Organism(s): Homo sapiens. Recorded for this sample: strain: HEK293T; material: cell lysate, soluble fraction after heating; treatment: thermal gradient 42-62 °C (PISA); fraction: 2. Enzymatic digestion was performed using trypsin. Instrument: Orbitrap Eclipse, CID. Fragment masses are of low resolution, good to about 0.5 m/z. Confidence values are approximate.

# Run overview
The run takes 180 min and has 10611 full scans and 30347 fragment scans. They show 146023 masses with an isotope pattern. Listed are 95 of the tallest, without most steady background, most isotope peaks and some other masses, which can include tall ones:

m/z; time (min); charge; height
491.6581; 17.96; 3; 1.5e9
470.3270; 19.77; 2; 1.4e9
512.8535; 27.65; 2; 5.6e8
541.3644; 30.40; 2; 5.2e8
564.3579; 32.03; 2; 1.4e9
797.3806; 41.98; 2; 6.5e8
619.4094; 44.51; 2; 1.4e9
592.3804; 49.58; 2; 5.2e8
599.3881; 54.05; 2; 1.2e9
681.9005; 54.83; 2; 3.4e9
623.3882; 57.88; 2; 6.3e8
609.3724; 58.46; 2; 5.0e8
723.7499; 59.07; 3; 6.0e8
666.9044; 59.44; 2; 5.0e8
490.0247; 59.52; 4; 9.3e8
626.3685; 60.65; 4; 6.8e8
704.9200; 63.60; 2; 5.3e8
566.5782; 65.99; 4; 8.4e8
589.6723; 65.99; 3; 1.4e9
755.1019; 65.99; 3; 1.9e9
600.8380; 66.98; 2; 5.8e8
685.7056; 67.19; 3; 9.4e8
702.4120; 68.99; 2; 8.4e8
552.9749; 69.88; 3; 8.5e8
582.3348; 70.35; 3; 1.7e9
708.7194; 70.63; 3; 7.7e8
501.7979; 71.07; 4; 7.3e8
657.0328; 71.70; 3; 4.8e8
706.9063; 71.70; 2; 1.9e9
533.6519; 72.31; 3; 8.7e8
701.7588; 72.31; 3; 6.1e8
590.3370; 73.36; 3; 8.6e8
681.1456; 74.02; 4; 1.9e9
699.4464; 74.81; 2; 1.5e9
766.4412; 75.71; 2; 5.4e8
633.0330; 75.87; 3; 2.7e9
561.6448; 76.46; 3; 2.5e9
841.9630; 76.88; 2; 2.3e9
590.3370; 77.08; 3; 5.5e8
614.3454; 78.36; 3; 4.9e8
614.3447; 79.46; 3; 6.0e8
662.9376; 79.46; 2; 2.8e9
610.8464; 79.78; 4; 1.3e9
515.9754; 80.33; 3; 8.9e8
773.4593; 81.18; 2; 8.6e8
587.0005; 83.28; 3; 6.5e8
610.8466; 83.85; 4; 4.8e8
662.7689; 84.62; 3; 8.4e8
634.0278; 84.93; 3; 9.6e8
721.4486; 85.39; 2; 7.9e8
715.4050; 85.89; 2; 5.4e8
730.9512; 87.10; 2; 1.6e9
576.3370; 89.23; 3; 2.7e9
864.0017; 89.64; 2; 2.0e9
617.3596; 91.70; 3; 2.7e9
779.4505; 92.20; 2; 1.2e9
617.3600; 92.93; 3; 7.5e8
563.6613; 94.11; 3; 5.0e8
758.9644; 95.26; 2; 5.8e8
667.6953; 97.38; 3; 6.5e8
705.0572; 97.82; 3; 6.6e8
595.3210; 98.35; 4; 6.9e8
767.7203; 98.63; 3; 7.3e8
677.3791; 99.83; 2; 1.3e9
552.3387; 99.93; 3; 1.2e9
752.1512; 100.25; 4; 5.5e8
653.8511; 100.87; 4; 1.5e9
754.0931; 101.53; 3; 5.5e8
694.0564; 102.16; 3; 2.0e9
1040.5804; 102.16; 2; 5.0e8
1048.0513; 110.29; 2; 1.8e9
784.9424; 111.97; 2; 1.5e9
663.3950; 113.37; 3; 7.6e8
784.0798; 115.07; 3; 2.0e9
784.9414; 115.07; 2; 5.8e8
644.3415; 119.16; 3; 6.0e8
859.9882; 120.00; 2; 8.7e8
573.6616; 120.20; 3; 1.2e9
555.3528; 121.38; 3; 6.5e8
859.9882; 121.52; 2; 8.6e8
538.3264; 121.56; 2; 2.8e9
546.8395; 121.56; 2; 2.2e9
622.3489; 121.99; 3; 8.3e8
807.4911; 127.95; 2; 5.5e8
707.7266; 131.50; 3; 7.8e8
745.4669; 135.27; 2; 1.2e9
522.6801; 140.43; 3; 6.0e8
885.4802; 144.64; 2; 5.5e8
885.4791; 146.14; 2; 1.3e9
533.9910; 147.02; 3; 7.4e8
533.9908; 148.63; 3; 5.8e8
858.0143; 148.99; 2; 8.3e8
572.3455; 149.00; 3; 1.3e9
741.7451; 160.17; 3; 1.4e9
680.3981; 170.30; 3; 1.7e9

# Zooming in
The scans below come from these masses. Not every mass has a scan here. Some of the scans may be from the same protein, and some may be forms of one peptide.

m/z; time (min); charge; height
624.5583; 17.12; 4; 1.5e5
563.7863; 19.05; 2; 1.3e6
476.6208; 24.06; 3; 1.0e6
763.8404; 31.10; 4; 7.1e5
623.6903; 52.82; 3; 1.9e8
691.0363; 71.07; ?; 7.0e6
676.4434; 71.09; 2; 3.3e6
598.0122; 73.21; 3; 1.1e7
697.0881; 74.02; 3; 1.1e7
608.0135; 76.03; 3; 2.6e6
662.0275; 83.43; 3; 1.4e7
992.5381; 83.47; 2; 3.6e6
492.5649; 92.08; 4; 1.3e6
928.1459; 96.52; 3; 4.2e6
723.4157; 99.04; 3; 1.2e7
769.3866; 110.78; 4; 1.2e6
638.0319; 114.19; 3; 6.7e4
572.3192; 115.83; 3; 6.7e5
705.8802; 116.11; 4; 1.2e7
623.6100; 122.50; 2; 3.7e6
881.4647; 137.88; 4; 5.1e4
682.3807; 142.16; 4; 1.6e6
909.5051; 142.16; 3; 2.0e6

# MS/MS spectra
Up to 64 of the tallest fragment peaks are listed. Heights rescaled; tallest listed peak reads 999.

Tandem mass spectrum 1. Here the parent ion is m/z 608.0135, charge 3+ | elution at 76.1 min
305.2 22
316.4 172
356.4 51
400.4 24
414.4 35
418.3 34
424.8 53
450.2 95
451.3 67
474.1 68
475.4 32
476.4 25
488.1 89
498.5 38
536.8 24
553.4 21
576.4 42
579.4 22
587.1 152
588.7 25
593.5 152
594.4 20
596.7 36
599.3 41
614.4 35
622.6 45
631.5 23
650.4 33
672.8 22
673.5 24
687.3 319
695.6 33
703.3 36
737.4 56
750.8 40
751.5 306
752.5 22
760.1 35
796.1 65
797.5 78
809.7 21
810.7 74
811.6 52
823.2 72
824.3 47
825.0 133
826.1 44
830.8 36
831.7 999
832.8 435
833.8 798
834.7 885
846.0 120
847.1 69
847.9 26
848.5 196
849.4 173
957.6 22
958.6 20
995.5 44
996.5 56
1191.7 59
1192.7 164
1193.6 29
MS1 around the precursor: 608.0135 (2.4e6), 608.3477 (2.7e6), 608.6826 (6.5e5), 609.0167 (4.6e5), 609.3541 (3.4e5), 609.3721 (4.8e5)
Fragment matches: y2-17 = 305.2, b3^2+ = 316.4, b1 = 418.3, y7^2+ = 424.8, y3 = 450.2, b2 = 475.4, b6^2+ = 488.1, y8^2+ = 498.5, y4 = 579.4, b8^2+ = 587.1, b9^2+ = 622.6, b3 = 631.5, y5 = 650.4, b10^2+ = 687.3, y6 = 751.5, y6 iso1 = 752.5, y7 = 848.5, y8 = 995.5, y10 = 1191.7
Candidate peptides: {"(+304.21)-LGRPVFPTAEQFR": "very strong"}
Protein: Alpha-L-iduronidase (IDUA, P35475)

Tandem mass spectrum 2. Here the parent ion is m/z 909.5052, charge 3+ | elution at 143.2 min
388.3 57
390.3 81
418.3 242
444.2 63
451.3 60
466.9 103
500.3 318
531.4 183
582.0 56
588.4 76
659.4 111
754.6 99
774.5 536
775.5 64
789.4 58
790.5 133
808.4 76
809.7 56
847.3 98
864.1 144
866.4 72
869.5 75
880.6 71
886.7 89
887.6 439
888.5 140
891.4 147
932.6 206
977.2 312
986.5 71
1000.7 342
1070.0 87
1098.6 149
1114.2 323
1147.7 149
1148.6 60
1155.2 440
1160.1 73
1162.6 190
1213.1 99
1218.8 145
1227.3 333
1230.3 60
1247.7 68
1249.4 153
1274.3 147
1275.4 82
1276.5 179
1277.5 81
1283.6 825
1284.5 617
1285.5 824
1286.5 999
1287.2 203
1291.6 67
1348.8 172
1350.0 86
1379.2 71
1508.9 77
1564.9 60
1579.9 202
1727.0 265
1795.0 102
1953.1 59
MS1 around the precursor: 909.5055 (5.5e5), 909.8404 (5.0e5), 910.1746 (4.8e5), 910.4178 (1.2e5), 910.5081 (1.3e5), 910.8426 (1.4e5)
Fragment matches: a1 = 390.3, b1 = 418.3, y5^2+ = 466.9, y4 = 500.3, b2 = 531.4, y7^2+ = 582.0, b3 = 588.4, b4 = 659.4, b5 = 774.5, b5 iso1 = 775.5, y11^2+ = 790.5, y12^2+ = 864.1, b6-18 = 869.5, b6 = 887.6, b6 iso1 = 888.5, y5 = 932.6, y14^2+ = 977.2, b7 = 1000.7, y16^2+ = 1070.0, y17^2+ = 1098.6, b15^2+ = 1114.2, b8 = 1147.7, b8 iso1 = 1148.6, y18^2+ = 1155.2, y7 or b16^2+ = 1162.6, b9 = 1218.8, b17^2+ = 1227.3, b18^2+ = 1276.5, y9 = 1348.8, y10 = 1508.9, b12 = 1564.9, y11 = 1579.9, y12 = 1727.0, b14 = 1795.0, y14 = 1953.1
Candidate peptides: {"(+304.21)-ILGADLIFAC(+57.02)GETEK(+304.21)PEVR": "very strong"}
Protein: Microtubule-actin cross-linking factor 1, isoforms 1/2/3/4/5 (MACF1, Q9UPN3)

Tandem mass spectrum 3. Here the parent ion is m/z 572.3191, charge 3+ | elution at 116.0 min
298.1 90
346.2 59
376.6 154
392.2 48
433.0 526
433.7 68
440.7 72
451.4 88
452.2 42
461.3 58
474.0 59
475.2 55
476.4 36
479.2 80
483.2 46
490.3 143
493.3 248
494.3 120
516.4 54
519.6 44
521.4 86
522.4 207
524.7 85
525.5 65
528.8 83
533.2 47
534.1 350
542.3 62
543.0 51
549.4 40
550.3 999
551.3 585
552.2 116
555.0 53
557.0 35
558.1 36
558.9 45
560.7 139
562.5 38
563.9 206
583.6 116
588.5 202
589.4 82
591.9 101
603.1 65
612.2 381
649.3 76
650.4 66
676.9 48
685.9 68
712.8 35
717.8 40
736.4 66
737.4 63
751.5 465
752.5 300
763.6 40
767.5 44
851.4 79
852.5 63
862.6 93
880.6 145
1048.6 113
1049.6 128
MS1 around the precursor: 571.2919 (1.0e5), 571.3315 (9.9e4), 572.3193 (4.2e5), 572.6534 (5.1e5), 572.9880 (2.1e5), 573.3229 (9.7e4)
Fragment matches: y3 = 346.2, b5^2+ = 433.0, b6^2+ = 490.3, y4 = 493.3, b7^2+ = 534.1, y5 = 550.3, b8^2+ = 583.6, b3 = 588.5, b3 iso1 = 589.4, b9^2+ = 612.2, y6 = 649.3, y7 = 736.4, b4 = 751.5, y8 = 851.4, b7-18 = 1048.6
Candidate peptides: {"(+304.21)-GILYIDSVGFNGR": "very strong"}
Protein: Pantothenate kinase 2, mitochondrial (PANK2, Q9BZ23)

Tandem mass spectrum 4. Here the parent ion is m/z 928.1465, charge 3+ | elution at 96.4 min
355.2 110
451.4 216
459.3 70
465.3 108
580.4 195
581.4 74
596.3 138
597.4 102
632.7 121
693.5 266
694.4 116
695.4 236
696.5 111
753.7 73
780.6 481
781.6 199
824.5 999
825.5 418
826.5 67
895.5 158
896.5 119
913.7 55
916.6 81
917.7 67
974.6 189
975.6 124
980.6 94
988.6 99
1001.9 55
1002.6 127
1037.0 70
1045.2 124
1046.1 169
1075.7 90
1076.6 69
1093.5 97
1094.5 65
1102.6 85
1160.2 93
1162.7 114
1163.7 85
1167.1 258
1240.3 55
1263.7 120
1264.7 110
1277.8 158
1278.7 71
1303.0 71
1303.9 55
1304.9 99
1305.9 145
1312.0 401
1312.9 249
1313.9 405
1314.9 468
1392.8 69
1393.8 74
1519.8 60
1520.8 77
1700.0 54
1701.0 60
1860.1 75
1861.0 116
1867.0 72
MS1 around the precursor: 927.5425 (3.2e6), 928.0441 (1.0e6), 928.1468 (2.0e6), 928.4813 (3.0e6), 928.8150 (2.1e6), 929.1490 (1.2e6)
Fragment matches: y1 = 451.4, b1 = 465.3, y2 = 580.4, y2 iso1 = 581.4, b2 = 596.3, y9^2+ = 632.7, y3 = 693.5, y3 iso1 = 694.4, b3 = 695.4, b3 iso1 = 696.5, y11^2+ = 753.7, y4 = 780.6, y4 iso1 = 781.6, b4 = 824.5, b4 iso1 = 825.5, a5 = 895.5, y6 = 974.6, y6 iso1 = 975.6, b15^2+ = 1001.9, y7 = 1075.7, y7 iso1 = 1076.6, y8 = 1162.7, y8 iso1 = 1163.7, y9 = 1263.7, y9 iso1 = 1264.7, b8 = 1277.8, b8 iso1 = 1278.7, y10 = 1392.8, y10 iso1 = 1393.8, b10 = 1519.8, y14 = 1860.1
Candidate peptides: {"(+304.21)-C(+57.02)MVEVPQELETSTGHSLEK(+304.21)": "very strong"}
Protein: Leucine-rich repeat flightless-interacting protein 1 (LRRFIP1, Q32MZ4)

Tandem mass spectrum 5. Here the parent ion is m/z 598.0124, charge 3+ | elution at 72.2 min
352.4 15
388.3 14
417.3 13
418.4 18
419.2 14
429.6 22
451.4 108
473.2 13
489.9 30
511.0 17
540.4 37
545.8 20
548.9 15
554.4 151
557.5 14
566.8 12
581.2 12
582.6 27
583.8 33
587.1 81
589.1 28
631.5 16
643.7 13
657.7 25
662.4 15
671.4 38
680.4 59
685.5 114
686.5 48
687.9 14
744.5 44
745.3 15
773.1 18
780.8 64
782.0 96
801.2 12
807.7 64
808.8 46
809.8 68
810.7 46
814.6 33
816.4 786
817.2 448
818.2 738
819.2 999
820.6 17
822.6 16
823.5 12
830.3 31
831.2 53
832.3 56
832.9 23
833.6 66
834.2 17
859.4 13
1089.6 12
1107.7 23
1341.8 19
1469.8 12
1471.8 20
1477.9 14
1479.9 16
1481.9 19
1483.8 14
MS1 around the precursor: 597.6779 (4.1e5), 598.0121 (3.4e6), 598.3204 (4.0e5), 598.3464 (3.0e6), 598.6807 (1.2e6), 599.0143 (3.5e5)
Fragment matches: y1 = 451.4, b5^2+ = 489.9, b6^2+ = 554.4, b7-18^2+ = 589.1, b8^2+ = 671.4, y3 = 685.5, y4 = 814.6, b4-17 = 833.6, b6 = 1107.7
Candidate peptides: {"(+304.21)-LREFQESFK(+304.21)": "strong"}
Protein: Microtubule-actin cross-linking factor 1, isoforms 1/2/3/4/5 (MACF1, Q9UPN3)

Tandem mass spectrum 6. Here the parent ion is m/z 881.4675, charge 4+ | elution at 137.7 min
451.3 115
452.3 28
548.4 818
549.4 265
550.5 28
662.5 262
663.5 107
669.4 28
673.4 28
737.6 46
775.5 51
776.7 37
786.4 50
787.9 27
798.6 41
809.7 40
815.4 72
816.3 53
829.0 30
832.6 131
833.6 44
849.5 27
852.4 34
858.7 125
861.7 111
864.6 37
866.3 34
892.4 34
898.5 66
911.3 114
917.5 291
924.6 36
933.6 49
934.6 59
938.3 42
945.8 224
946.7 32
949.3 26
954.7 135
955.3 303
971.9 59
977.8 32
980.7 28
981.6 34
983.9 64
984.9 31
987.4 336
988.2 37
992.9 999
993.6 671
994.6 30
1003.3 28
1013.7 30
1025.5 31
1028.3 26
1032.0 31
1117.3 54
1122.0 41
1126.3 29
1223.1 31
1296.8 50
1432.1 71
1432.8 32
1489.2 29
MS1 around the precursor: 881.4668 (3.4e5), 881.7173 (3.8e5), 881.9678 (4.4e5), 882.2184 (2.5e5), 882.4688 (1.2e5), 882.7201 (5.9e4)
Fragment matches: b17^3+ = 662.5, y15^2+ = 861.7, b26-18^3+ = 954.7, y17^2+ = 987.4, b17^2+ or b27^3+ = 992.9, b23^2+ = 1296.8
Candidate peptides: {"(+304.21)-RASSLQTSPGSSSHLSPRPPLGSSLSPWWR": "weak"}
Protein: Lysine-specific demethylase 2B (KDM2B, Q8NHM5), if the peptide is right

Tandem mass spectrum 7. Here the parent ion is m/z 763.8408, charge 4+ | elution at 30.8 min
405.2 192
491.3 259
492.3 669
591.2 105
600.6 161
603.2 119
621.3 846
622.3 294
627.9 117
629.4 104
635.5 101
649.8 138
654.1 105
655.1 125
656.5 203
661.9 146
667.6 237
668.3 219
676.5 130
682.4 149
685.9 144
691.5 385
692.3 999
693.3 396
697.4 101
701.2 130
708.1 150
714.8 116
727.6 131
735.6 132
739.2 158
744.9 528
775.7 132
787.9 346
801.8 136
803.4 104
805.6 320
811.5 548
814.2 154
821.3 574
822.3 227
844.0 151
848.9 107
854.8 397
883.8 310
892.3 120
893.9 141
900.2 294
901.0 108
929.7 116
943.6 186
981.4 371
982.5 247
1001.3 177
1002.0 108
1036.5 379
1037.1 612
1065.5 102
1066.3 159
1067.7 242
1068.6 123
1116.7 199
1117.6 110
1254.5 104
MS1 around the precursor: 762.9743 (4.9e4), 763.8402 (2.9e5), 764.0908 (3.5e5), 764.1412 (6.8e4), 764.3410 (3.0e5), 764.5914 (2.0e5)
Fragment matches: y3 = 405.2, y8^2+ = 491.3, y4 = 492.3, y5 = 621.3, y5 iso1 = 622.3, y11^2+ = 627.9, y6 = 692.3, y6 iso1 = 693.3, y7-18 = 803.4, y14^2+ = 805.6, y7 = 821.3, y7 iso1 = 822.3, b13^2+ = 900.2, b14^2+ = 943.6, y8 = 981.4, y8 iso1 = 982.5, b15^2+ = 1001.3, b16^2+ = 1036.5, b17^2+ = 1116.7, y11 = 1254.5
Candidate peptides: {"(+304.21)-C(+57.02)TLPEHESPSQDISDAC(+57.02)EAESTER": "very strong"}
Protein: Leucine-rich repeat flightless-interacting protein 1 (LRRFIP1, Q32MZ4)

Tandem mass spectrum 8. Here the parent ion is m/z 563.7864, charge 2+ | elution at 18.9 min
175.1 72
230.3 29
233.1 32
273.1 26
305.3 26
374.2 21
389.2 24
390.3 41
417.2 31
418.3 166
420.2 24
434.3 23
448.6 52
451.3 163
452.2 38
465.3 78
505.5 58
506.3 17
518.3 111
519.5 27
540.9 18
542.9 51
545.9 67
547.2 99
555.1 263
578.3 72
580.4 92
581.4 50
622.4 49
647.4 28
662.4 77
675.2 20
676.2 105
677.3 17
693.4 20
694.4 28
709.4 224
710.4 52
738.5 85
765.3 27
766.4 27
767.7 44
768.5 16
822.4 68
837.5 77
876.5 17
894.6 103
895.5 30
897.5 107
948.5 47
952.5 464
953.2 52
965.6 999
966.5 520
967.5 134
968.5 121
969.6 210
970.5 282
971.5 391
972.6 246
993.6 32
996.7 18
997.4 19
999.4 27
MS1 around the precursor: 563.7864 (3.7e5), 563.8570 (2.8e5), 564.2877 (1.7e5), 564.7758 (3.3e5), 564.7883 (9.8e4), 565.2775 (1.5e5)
Fragment matches: y1 = 175.1, y4 = 418.3, b1 = 465.3, precursor-18^2+ = 555.1, b2 = 578.3, y6 = 662.4, b3 = 709.4, b3 iso1 = 710.4, a4 = 738.5, b5 = 895.5, b6 = 952.5
Candidate peptides: {"(+304.21)-C(+57.02)LMGEGR": "weak"}
Protein: Isoform 2 of RUS family member 1 (RUSF1, Q96GQ5-2), if the peptide is right

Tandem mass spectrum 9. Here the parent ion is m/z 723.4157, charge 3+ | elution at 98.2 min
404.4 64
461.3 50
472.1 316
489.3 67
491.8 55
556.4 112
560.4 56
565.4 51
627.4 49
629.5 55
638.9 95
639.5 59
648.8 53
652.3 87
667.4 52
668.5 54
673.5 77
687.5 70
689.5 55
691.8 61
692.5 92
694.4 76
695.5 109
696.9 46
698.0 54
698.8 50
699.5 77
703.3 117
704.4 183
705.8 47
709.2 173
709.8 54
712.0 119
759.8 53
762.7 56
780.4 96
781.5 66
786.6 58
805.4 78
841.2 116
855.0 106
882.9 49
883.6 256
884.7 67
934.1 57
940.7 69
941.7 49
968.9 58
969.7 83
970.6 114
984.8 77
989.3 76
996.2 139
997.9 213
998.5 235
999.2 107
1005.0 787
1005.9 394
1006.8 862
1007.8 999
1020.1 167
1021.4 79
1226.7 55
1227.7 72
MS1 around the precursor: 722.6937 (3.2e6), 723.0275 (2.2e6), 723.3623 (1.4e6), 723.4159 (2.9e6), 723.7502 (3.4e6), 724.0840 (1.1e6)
Fragment matches: y5 = 461.3, y9^2+ = 472.1, b8^2+ = 556.4, y6 = 560.4, b3 = 668.5, y7 = 673.5, b10^2+ = 691.8, y14^2+ = 694.4, y8 = 786.6, b13^2+ = 855.0, b17^2+ = 997.9, b9 = 1226.7
Candidate peptides: {"(+304.21)-VYTLSVSGDRLIVGTAGR": "strong"}
Protein: Mitotic checkpoint protein BUB3 (BUB3, O43684)

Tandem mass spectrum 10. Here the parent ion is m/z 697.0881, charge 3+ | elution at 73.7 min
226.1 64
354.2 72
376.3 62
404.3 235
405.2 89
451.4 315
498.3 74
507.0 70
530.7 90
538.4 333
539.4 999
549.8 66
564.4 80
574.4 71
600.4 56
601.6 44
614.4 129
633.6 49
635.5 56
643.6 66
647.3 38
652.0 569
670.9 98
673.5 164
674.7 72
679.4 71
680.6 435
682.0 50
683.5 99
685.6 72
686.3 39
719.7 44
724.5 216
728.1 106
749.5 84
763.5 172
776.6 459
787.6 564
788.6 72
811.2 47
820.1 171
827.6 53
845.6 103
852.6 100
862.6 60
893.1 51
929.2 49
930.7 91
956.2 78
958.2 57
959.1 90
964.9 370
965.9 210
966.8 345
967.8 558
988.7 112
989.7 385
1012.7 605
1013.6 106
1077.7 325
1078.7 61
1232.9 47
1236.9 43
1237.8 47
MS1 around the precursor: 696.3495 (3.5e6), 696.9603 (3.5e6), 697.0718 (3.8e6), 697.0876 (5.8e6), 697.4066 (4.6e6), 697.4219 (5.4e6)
Fragment matches: y1^2+ = 226.1, y1 = 451.4, y2 = 564.4, b5^2+ = 614.4, y3 = 635.5, b6^2+ = 670.9, b7^2+ = 728.1, y4 = 749.5, b8^2+ = 763.5, b9^2+ = 820.1, y9^2+ = 827.6, y5-17 = 845.6, y5 = 862.6
Candidate peptides: {"(+304.21)-MTK(+304.21)EELNALK(+304.21)": "strong"}
Protein: Leucine-rich repeat flightless-interacting protein 1 (LRRFIP1, Q32MZ4)

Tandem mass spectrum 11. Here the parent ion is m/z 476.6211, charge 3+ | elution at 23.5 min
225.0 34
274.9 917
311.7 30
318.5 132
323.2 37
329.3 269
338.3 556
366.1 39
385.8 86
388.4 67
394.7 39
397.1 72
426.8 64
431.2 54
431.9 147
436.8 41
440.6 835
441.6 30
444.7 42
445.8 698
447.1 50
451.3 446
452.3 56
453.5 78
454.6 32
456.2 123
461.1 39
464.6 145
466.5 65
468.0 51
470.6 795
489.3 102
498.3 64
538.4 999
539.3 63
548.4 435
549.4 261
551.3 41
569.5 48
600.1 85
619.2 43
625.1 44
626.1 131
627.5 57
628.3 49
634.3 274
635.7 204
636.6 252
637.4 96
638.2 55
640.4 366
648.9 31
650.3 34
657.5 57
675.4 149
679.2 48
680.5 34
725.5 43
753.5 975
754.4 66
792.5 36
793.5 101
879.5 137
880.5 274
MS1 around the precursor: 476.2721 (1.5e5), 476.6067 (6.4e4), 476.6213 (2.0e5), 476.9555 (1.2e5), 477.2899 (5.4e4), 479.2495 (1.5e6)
Fragment matches: y3^2+ = 338.3, y4-18^2+ = 385.8, b5^2+ = 445.8, y1 = 451.3, y1 iso1 = 452.3, precursor-18^3+ = 470.6, b6^2+ = 489.3, y2 = 538.4, y2 iso1 = 539.3, b2 = 569.5, b3 = 640.4, y3-18 = 657.5, y3 = 675.4, b4 = 753.5, b4 iso1 = 754.4
Candidate peptides: {"(+304.21)-YTALHSK(+304.21)": "strong"}
Protein: Microtubule-actin cross-linking factor 1, isoforms 1/2/3/4/5 (MACF1, Q9UPN3)

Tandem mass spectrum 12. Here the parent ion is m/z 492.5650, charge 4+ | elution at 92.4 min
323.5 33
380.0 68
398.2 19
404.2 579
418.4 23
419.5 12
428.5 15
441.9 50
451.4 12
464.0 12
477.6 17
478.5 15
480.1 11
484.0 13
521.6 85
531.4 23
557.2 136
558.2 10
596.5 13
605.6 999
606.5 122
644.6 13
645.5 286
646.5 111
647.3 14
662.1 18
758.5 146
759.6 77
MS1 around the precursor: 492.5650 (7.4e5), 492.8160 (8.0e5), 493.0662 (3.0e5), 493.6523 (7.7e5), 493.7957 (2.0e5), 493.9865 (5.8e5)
Fragment matches: b3^2+ = 323.5, b4^2+ = 380.0, y8^3+ = 404.2, b1 = 418.4, y9^3+ = 441.9, y6^2+ = 521.6, b2 = 531.4, y7^2+ = 557.2, y8^2+ = 605.6, b3 = 645.5, b3 iso1 = 646.5, b4 = 758.5, b4 iso1 = 759.6
Candidate peptides: {"(+304.21)-LLNLPASLRPHK(+304.21)": "very strong"}
Protein: Trafficking protein particle complex subunit 9 (TRAPPC9, Q96Q05)

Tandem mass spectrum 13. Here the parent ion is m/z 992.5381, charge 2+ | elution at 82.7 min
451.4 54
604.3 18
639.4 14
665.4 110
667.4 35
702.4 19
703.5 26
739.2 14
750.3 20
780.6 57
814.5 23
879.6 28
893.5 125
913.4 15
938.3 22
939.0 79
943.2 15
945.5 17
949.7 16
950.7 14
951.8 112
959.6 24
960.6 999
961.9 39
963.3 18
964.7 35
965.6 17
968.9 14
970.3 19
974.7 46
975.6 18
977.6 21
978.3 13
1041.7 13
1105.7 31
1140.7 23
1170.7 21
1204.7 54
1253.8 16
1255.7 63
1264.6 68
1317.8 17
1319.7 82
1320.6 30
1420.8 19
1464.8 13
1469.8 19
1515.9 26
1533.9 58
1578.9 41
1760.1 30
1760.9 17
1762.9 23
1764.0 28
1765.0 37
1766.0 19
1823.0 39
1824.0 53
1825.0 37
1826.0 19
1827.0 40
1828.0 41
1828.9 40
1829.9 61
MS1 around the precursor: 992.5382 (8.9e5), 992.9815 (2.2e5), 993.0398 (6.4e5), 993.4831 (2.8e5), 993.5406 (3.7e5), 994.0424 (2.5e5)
Fragment matches: y1 = 451.4, a3 = 639.4, y3 = 665.4, b3 = 667.4, y4 = 780.6, b4 = 814.5, y5 = 879.6, b5-18 = 959.6, b5-17 = 960.6, b5 = 977.6, b6 = 1105.7, y7 = 1170.7, b7 = 1204.7, b8 = 1319.7, b8 iso1 = 1320.6, b9 = 1420.8, b10-18 = 1515.9, b10 = 1533.9, y10 = 1578.9
Candidate peptides: {"(+304.21)-TNFM(+15.99)YQVDTLK(+304.21)": "very strong"}
Protein: Leucine-rich repeat flightless-interacting protein 1 (LRRFIP1, Q32MZ4)

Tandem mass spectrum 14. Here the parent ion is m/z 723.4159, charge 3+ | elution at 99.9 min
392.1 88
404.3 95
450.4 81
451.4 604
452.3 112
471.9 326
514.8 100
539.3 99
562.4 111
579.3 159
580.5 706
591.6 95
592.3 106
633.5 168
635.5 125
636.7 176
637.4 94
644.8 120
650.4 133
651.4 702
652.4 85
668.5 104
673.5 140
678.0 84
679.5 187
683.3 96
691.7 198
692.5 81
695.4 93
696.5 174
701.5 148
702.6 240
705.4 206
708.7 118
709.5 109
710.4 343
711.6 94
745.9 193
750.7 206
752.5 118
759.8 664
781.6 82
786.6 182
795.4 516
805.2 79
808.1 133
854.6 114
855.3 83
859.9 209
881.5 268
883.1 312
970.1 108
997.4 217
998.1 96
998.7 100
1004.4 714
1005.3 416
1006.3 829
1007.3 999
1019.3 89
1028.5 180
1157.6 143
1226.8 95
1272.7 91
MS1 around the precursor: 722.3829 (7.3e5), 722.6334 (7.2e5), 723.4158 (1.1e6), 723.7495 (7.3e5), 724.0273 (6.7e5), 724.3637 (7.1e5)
The same precursor as scan 9, but 2 min later. Shared peaks include scan 9's b3, b9, b13^2+, b17^2+, y7, y8 and y9^2+.
Fragment matches: y4 or b1 = 404.3, y9^2+ = 471.9, a2 = 539.3, b3 = 668.5, y7 = 673.5, b4 = 781.6, y8 = 786.6, b12^2+ = 805.2, b13^2+ = 854.6, y17^2+ or b14^2+ = 883.1, b17^2+ = 998.1, b9 = 1226.8
Candidate peptides: {"(+304.21)-VYTLSVSGDRLIVGTAGR": "strong"}
Protein: Mitotic checkpoint protein BUB3 (BUB3, O43684)

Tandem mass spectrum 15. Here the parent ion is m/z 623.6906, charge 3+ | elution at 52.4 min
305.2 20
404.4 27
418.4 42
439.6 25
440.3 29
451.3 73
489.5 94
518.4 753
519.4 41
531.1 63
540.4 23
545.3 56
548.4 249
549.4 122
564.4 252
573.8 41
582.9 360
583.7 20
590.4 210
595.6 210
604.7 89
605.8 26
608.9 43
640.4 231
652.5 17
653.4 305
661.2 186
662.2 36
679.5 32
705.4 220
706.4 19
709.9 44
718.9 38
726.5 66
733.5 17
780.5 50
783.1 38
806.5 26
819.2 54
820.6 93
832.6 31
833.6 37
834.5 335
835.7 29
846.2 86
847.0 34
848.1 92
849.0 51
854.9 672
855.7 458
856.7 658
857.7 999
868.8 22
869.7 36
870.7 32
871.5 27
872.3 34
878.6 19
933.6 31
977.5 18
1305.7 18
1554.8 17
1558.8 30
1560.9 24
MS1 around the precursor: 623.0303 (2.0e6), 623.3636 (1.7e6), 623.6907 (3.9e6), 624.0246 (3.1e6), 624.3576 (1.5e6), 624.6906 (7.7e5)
Fragment matches: b1 = 418.4, y1 = 451.3, y6^2+ = 518.4, b7^2+ = 545.3, y2 = 564.4, y7-18^2+ = 573.8, y7^2+ = 582.9, b3 = 590.4, b8^2+ = 595.6, y8^2+ = 640.4, b9^2+ = 653.4, y3 = 679.5, b4 = 705.4, b4 iso1 = 706.4, b10^2+ = 709.9, y10^2+ = 726.5, y4 = 780.5, b5 = 834.5, b6 = 933.6, b9 = 1305.7
Candidate peptides: {"(+304.21)-LGDDEVRTDLK(+304.21)": "very strong"}
Protein: Caprin-1 (CAPRIN1, Q14444)

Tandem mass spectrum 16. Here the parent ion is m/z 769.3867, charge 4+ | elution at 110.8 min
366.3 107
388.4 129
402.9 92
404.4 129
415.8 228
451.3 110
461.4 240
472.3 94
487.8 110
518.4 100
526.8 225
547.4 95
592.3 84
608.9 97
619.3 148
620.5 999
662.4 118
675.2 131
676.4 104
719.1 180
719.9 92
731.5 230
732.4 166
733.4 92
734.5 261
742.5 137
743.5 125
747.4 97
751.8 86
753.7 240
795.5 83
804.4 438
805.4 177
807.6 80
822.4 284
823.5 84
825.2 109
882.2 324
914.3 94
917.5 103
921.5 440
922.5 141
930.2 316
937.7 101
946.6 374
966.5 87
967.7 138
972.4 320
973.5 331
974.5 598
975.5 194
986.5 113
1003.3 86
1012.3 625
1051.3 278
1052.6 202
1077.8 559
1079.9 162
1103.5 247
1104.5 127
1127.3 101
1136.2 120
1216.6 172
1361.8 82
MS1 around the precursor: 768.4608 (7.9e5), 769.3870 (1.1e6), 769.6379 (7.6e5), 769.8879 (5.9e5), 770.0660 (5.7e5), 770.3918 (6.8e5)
Fragment matches: b1 = 404.4, y3 = 472.3, y8^2+ = 487.8, b2 = 518.4, y10^2+ = 608.9, y4 = 619.3, b4 = 662.4, y5 = 747.4, y6 = 804.4, y6 iso1 = 805.4, b5 = 822.4, b5 iso1 = 823.5, y11^2+ = 825.2, y12^2+ = 882.2, y7 = 917.5, b6 = 921.5, b6 iso1 = 922.5, b11^2+ = 930.2, y13^2+ = 946.6, y8 = 974.5, y8 iso1 = 975.5, b12^2+ = 986.5, y14^2+ = 1012.3, b13^2+ = 1051.3, b7 = 1052.6, y15^2+ = 1077.8, b14^2+ = 1079.9, y9 = 1103.5, y9 iso1 = 1104.5, y16^2+ or b15-18^2+ = 1127.3, b15^2+ = 1136.2, y10 = 1216.6, b19-18^2+ = 1361.8
Candidate peptides: {"(+304.21)-VNSGC(+57.02)VMMENK(+304.21)LEGIGQFHC(+57.02)R": "very strong"}
Protein: Microtubule-actin cross-linking factor 1, isoforms 1/2/3/4/5 (MACF1, Q9UPN3)

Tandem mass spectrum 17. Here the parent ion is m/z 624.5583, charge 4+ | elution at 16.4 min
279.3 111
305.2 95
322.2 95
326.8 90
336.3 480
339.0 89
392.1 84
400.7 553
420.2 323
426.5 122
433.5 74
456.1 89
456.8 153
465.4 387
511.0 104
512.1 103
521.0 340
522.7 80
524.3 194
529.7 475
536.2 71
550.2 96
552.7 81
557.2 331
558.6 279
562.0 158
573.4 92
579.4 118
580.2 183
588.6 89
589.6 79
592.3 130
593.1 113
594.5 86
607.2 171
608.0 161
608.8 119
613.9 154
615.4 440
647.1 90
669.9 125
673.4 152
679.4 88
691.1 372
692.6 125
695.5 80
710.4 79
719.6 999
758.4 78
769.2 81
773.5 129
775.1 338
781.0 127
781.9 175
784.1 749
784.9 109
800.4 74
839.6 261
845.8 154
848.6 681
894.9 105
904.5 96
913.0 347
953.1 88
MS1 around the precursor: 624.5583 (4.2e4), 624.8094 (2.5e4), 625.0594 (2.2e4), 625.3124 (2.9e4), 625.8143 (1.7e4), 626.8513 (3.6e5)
Fragment matches: b2^2+ = 279.3, b3^2+ = 336.3, b4^2+ = 400.7, b1 = 420.2, b5^2+ = 465.4, b6^2+ = 529.7, b2 = 557.2, y2 = 580.2, b8-18^2+ = 613.9, y9^2+ = 691.1, y3 = 695.5, y10-18^2+ = 710.4, y10^2+ = 719.6, y11^2+ = 784.1, b4 = 800.4, y12^2+ = 848.6, y13^2+ = 913.0
Candidate peptides: {"(+304.21)-DHNEEEGEETGLRDEK(+304.21)": "very strong"}
Protein: Leucine-rich repeat flightless-interacting protein 1 (LRRFIP1, Q32MZ4)

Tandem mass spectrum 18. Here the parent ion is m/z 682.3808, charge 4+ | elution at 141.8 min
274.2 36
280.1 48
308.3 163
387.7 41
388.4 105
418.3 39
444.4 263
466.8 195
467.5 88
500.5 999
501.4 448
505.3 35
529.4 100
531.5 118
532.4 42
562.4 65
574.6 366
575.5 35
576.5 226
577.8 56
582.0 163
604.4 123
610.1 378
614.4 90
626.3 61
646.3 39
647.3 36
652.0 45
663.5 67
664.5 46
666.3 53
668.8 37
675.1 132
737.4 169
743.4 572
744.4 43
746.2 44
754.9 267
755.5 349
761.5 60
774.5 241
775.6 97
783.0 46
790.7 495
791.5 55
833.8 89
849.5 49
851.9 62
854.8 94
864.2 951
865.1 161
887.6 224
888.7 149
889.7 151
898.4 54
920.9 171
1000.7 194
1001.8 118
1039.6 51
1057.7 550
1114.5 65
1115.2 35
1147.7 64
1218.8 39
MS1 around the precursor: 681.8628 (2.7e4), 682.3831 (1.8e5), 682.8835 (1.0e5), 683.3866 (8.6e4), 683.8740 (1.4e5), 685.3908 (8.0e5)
The same neutral mass as scan 2, in a different charge state. Recurring here: that scan's b8, b9, b15^2+, y4, y5^2+, y7^2+, y11^2+ and y12^2+.
Fragment matches: y2 = 274.2, b1 = 418.3, b6^2+ or y9-18^3+ = 444.4, y5^2+ = 466.8, y4 = 500.5, y4 iso1 = 501.4, b2 = 531.5, b2 iso1 = 532.4, b8^2+ = 574.6, y12^3+ = 576.5, y7^2+ = 582.0, b9^2+ = 610.1, y13^3+ = 614.4, y9^2+ = 675.1, y10^2+ = 754.9, b5 = 774.5, b5 iso1 = 775.6, b12^2+ = 783.0, y11^2+ = 790.7, b13^2+ = 833.8, y12^2+ = 864.2, b6 = 887.6, b6 iso1 = 888.7, y13^2+ = 920.9, b7 = 1000.7, b7 iso1 = 1001.8, b15^2+ = 1114.5, b8 = 1147.7, b9 = 1218.8
Candidate peptides: {"(+304.21)-ILGADLIFAC(+57.02)GETEK(+304.21)PEVR": "very strong"}
Protein: Microtubule-actin cross-linking factor 1, isoforms 1/2/3/4/5 (MACF1, Q9UPN3)

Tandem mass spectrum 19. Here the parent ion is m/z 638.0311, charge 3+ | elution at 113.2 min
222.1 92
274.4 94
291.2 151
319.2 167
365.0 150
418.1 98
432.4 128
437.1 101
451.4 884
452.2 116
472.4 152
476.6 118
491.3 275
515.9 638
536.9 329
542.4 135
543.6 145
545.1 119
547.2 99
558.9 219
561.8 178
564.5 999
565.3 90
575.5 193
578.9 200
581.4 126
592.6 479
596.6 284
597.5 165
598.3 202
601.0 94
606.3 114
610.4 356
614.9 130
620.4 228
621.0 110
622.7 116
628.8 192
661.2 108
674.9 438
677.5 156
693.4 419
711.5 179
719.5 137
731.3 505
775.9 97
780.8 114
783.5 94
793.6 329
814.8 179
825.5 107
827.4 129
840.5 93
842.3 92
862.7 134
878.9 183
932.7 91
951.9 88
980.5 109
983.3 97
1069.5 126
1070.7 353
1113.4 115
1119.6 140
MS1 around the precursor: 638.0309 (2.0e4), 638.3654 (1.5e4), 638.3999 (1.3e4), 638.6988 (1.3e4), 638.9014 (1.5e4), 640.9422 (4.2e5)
Fragment matches: y1 = 451.4, y1 iso1 = 452.2, b5^2+ = 472.4, b1 = 491.3, b6^2+ = 536.9, y2 = 564.5, y7^2+ = 592.6, b7^2+ = 610.4, y8^2+ = 661.2, b8^2+ = 674.9, y3 = 693.4, y9^2+ or b3-18 = 711.5, b9^2+ = 731.3, y4 = 840.5, y6 = 1070.7
Candidate peptides: {"(+304.21)-WTHLTEFELK(+304.21)": "very strong"}
Protein: Lysine-specific demethylase 2B (KDM2B, Q8NHM5)

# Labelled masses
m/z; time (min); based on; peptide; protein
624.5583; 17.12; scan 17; (+304.21)-DHNEEEGEETGLRDEK(+304.21); LRRFIP1
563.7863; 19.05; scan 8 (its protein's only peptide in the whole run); (+304.21)-C(+57.02)LMGEGR (uncertain); RUSF1, if the peptide is right (rests on one peptide)
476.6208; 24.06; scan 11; (+304.21)-YTALHSK(+304.21); MACF1
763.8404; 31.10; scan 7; (+304.21)-C(+57.02)TLPEHESPSQDISDAC(+57.02)EAESTER; LRRFIP1
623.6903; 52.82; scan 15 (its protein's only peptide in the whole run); (+304.21)-LGDDEVRTDLK(+304.21); CAPRIN1 (rests on one peptide)
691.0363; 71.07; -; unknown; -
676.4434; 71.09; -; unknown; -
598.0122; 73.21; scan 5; (+304.21)-LREFQESFK(+304.21); MACF1
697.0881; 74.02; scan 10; (+304.21)-MTK(+304.21)EELNALK(+304.21); LRRFIP1
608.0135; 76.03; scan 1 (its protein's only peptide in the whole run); (+304.21)-LGRPVFPTAEQFR; IDUA (rests on one peptide)
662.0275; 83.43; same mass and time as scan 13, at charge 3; (+304.21)-TNFM(+15.99)YQVDTLK(+304.21); LRRFIP1
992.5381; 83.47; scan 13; (+304.21)-TNFM(+15.99)YQVDTLK(+304.21); LRRFIP1
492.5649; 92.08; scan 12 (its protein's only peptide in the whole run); (+304.21)-LLNLPASLRPHK(+304.21); TRAPPC9 (rests on one peptide)
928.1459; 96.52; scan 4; (+304.21)-C(+57.02)MVEVPQELETSTGHSLEK(+304.21); LRRFIP1
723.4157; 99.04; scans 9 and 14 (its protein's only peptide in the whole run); (+304.21)-VYTLSVSGDRLIVGTAGR; BUB3 (rests on one peptide)
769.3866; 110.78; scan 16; (+304.21)-VNSGC(+57.02)VMMENK(+304.21)LEGIGQFHC(+57.02)R; MACF1
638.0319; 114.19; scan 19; (+304.21)-WTHLTEFELK(+304.21); KDM2B
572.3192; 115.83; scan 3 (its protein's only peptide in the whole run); (+304.21)-GILYIDSVGFNGR; PANK2 (rests on one peptide)
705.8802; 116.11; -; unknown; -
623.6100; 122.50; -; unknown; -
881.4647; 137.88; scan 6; (+304.21)-RASSLQTSPGSSSHLSPRPPLGSSLSPWWR (uncertain); KDM2B, if the peptide is right
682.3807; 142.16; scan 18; (+304.21)-ILGADLIFAC(+57.02)GETEK(+304.21)PEVR; MACF1
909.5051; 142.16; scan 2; (+304.21)-ILGADLIFAC(+57.02)GETEK(+304.21)PEVR; MACF1

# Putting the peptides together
- Scans 2, 5, 11, 16 and 18: 4 peptides of Microtubule-actin cross-linking factor 1, isoforms 1/2/3/4/5 (MACF1, Q9UPN3). These scans cover residues 3980-3986, 5017-5025, 5112-5132 and 6066-6084 of its 7388 residues.
- Scans 4, 7, 10, 13 and 17: 5 peptides of Leucine-rich repeat flightless-interacting protein 1 (LRRFIP1, Q32MZ4). These scans cover residues 186-196, 280-289, 456-474, 497-512 and 726-749 of its 808 residues.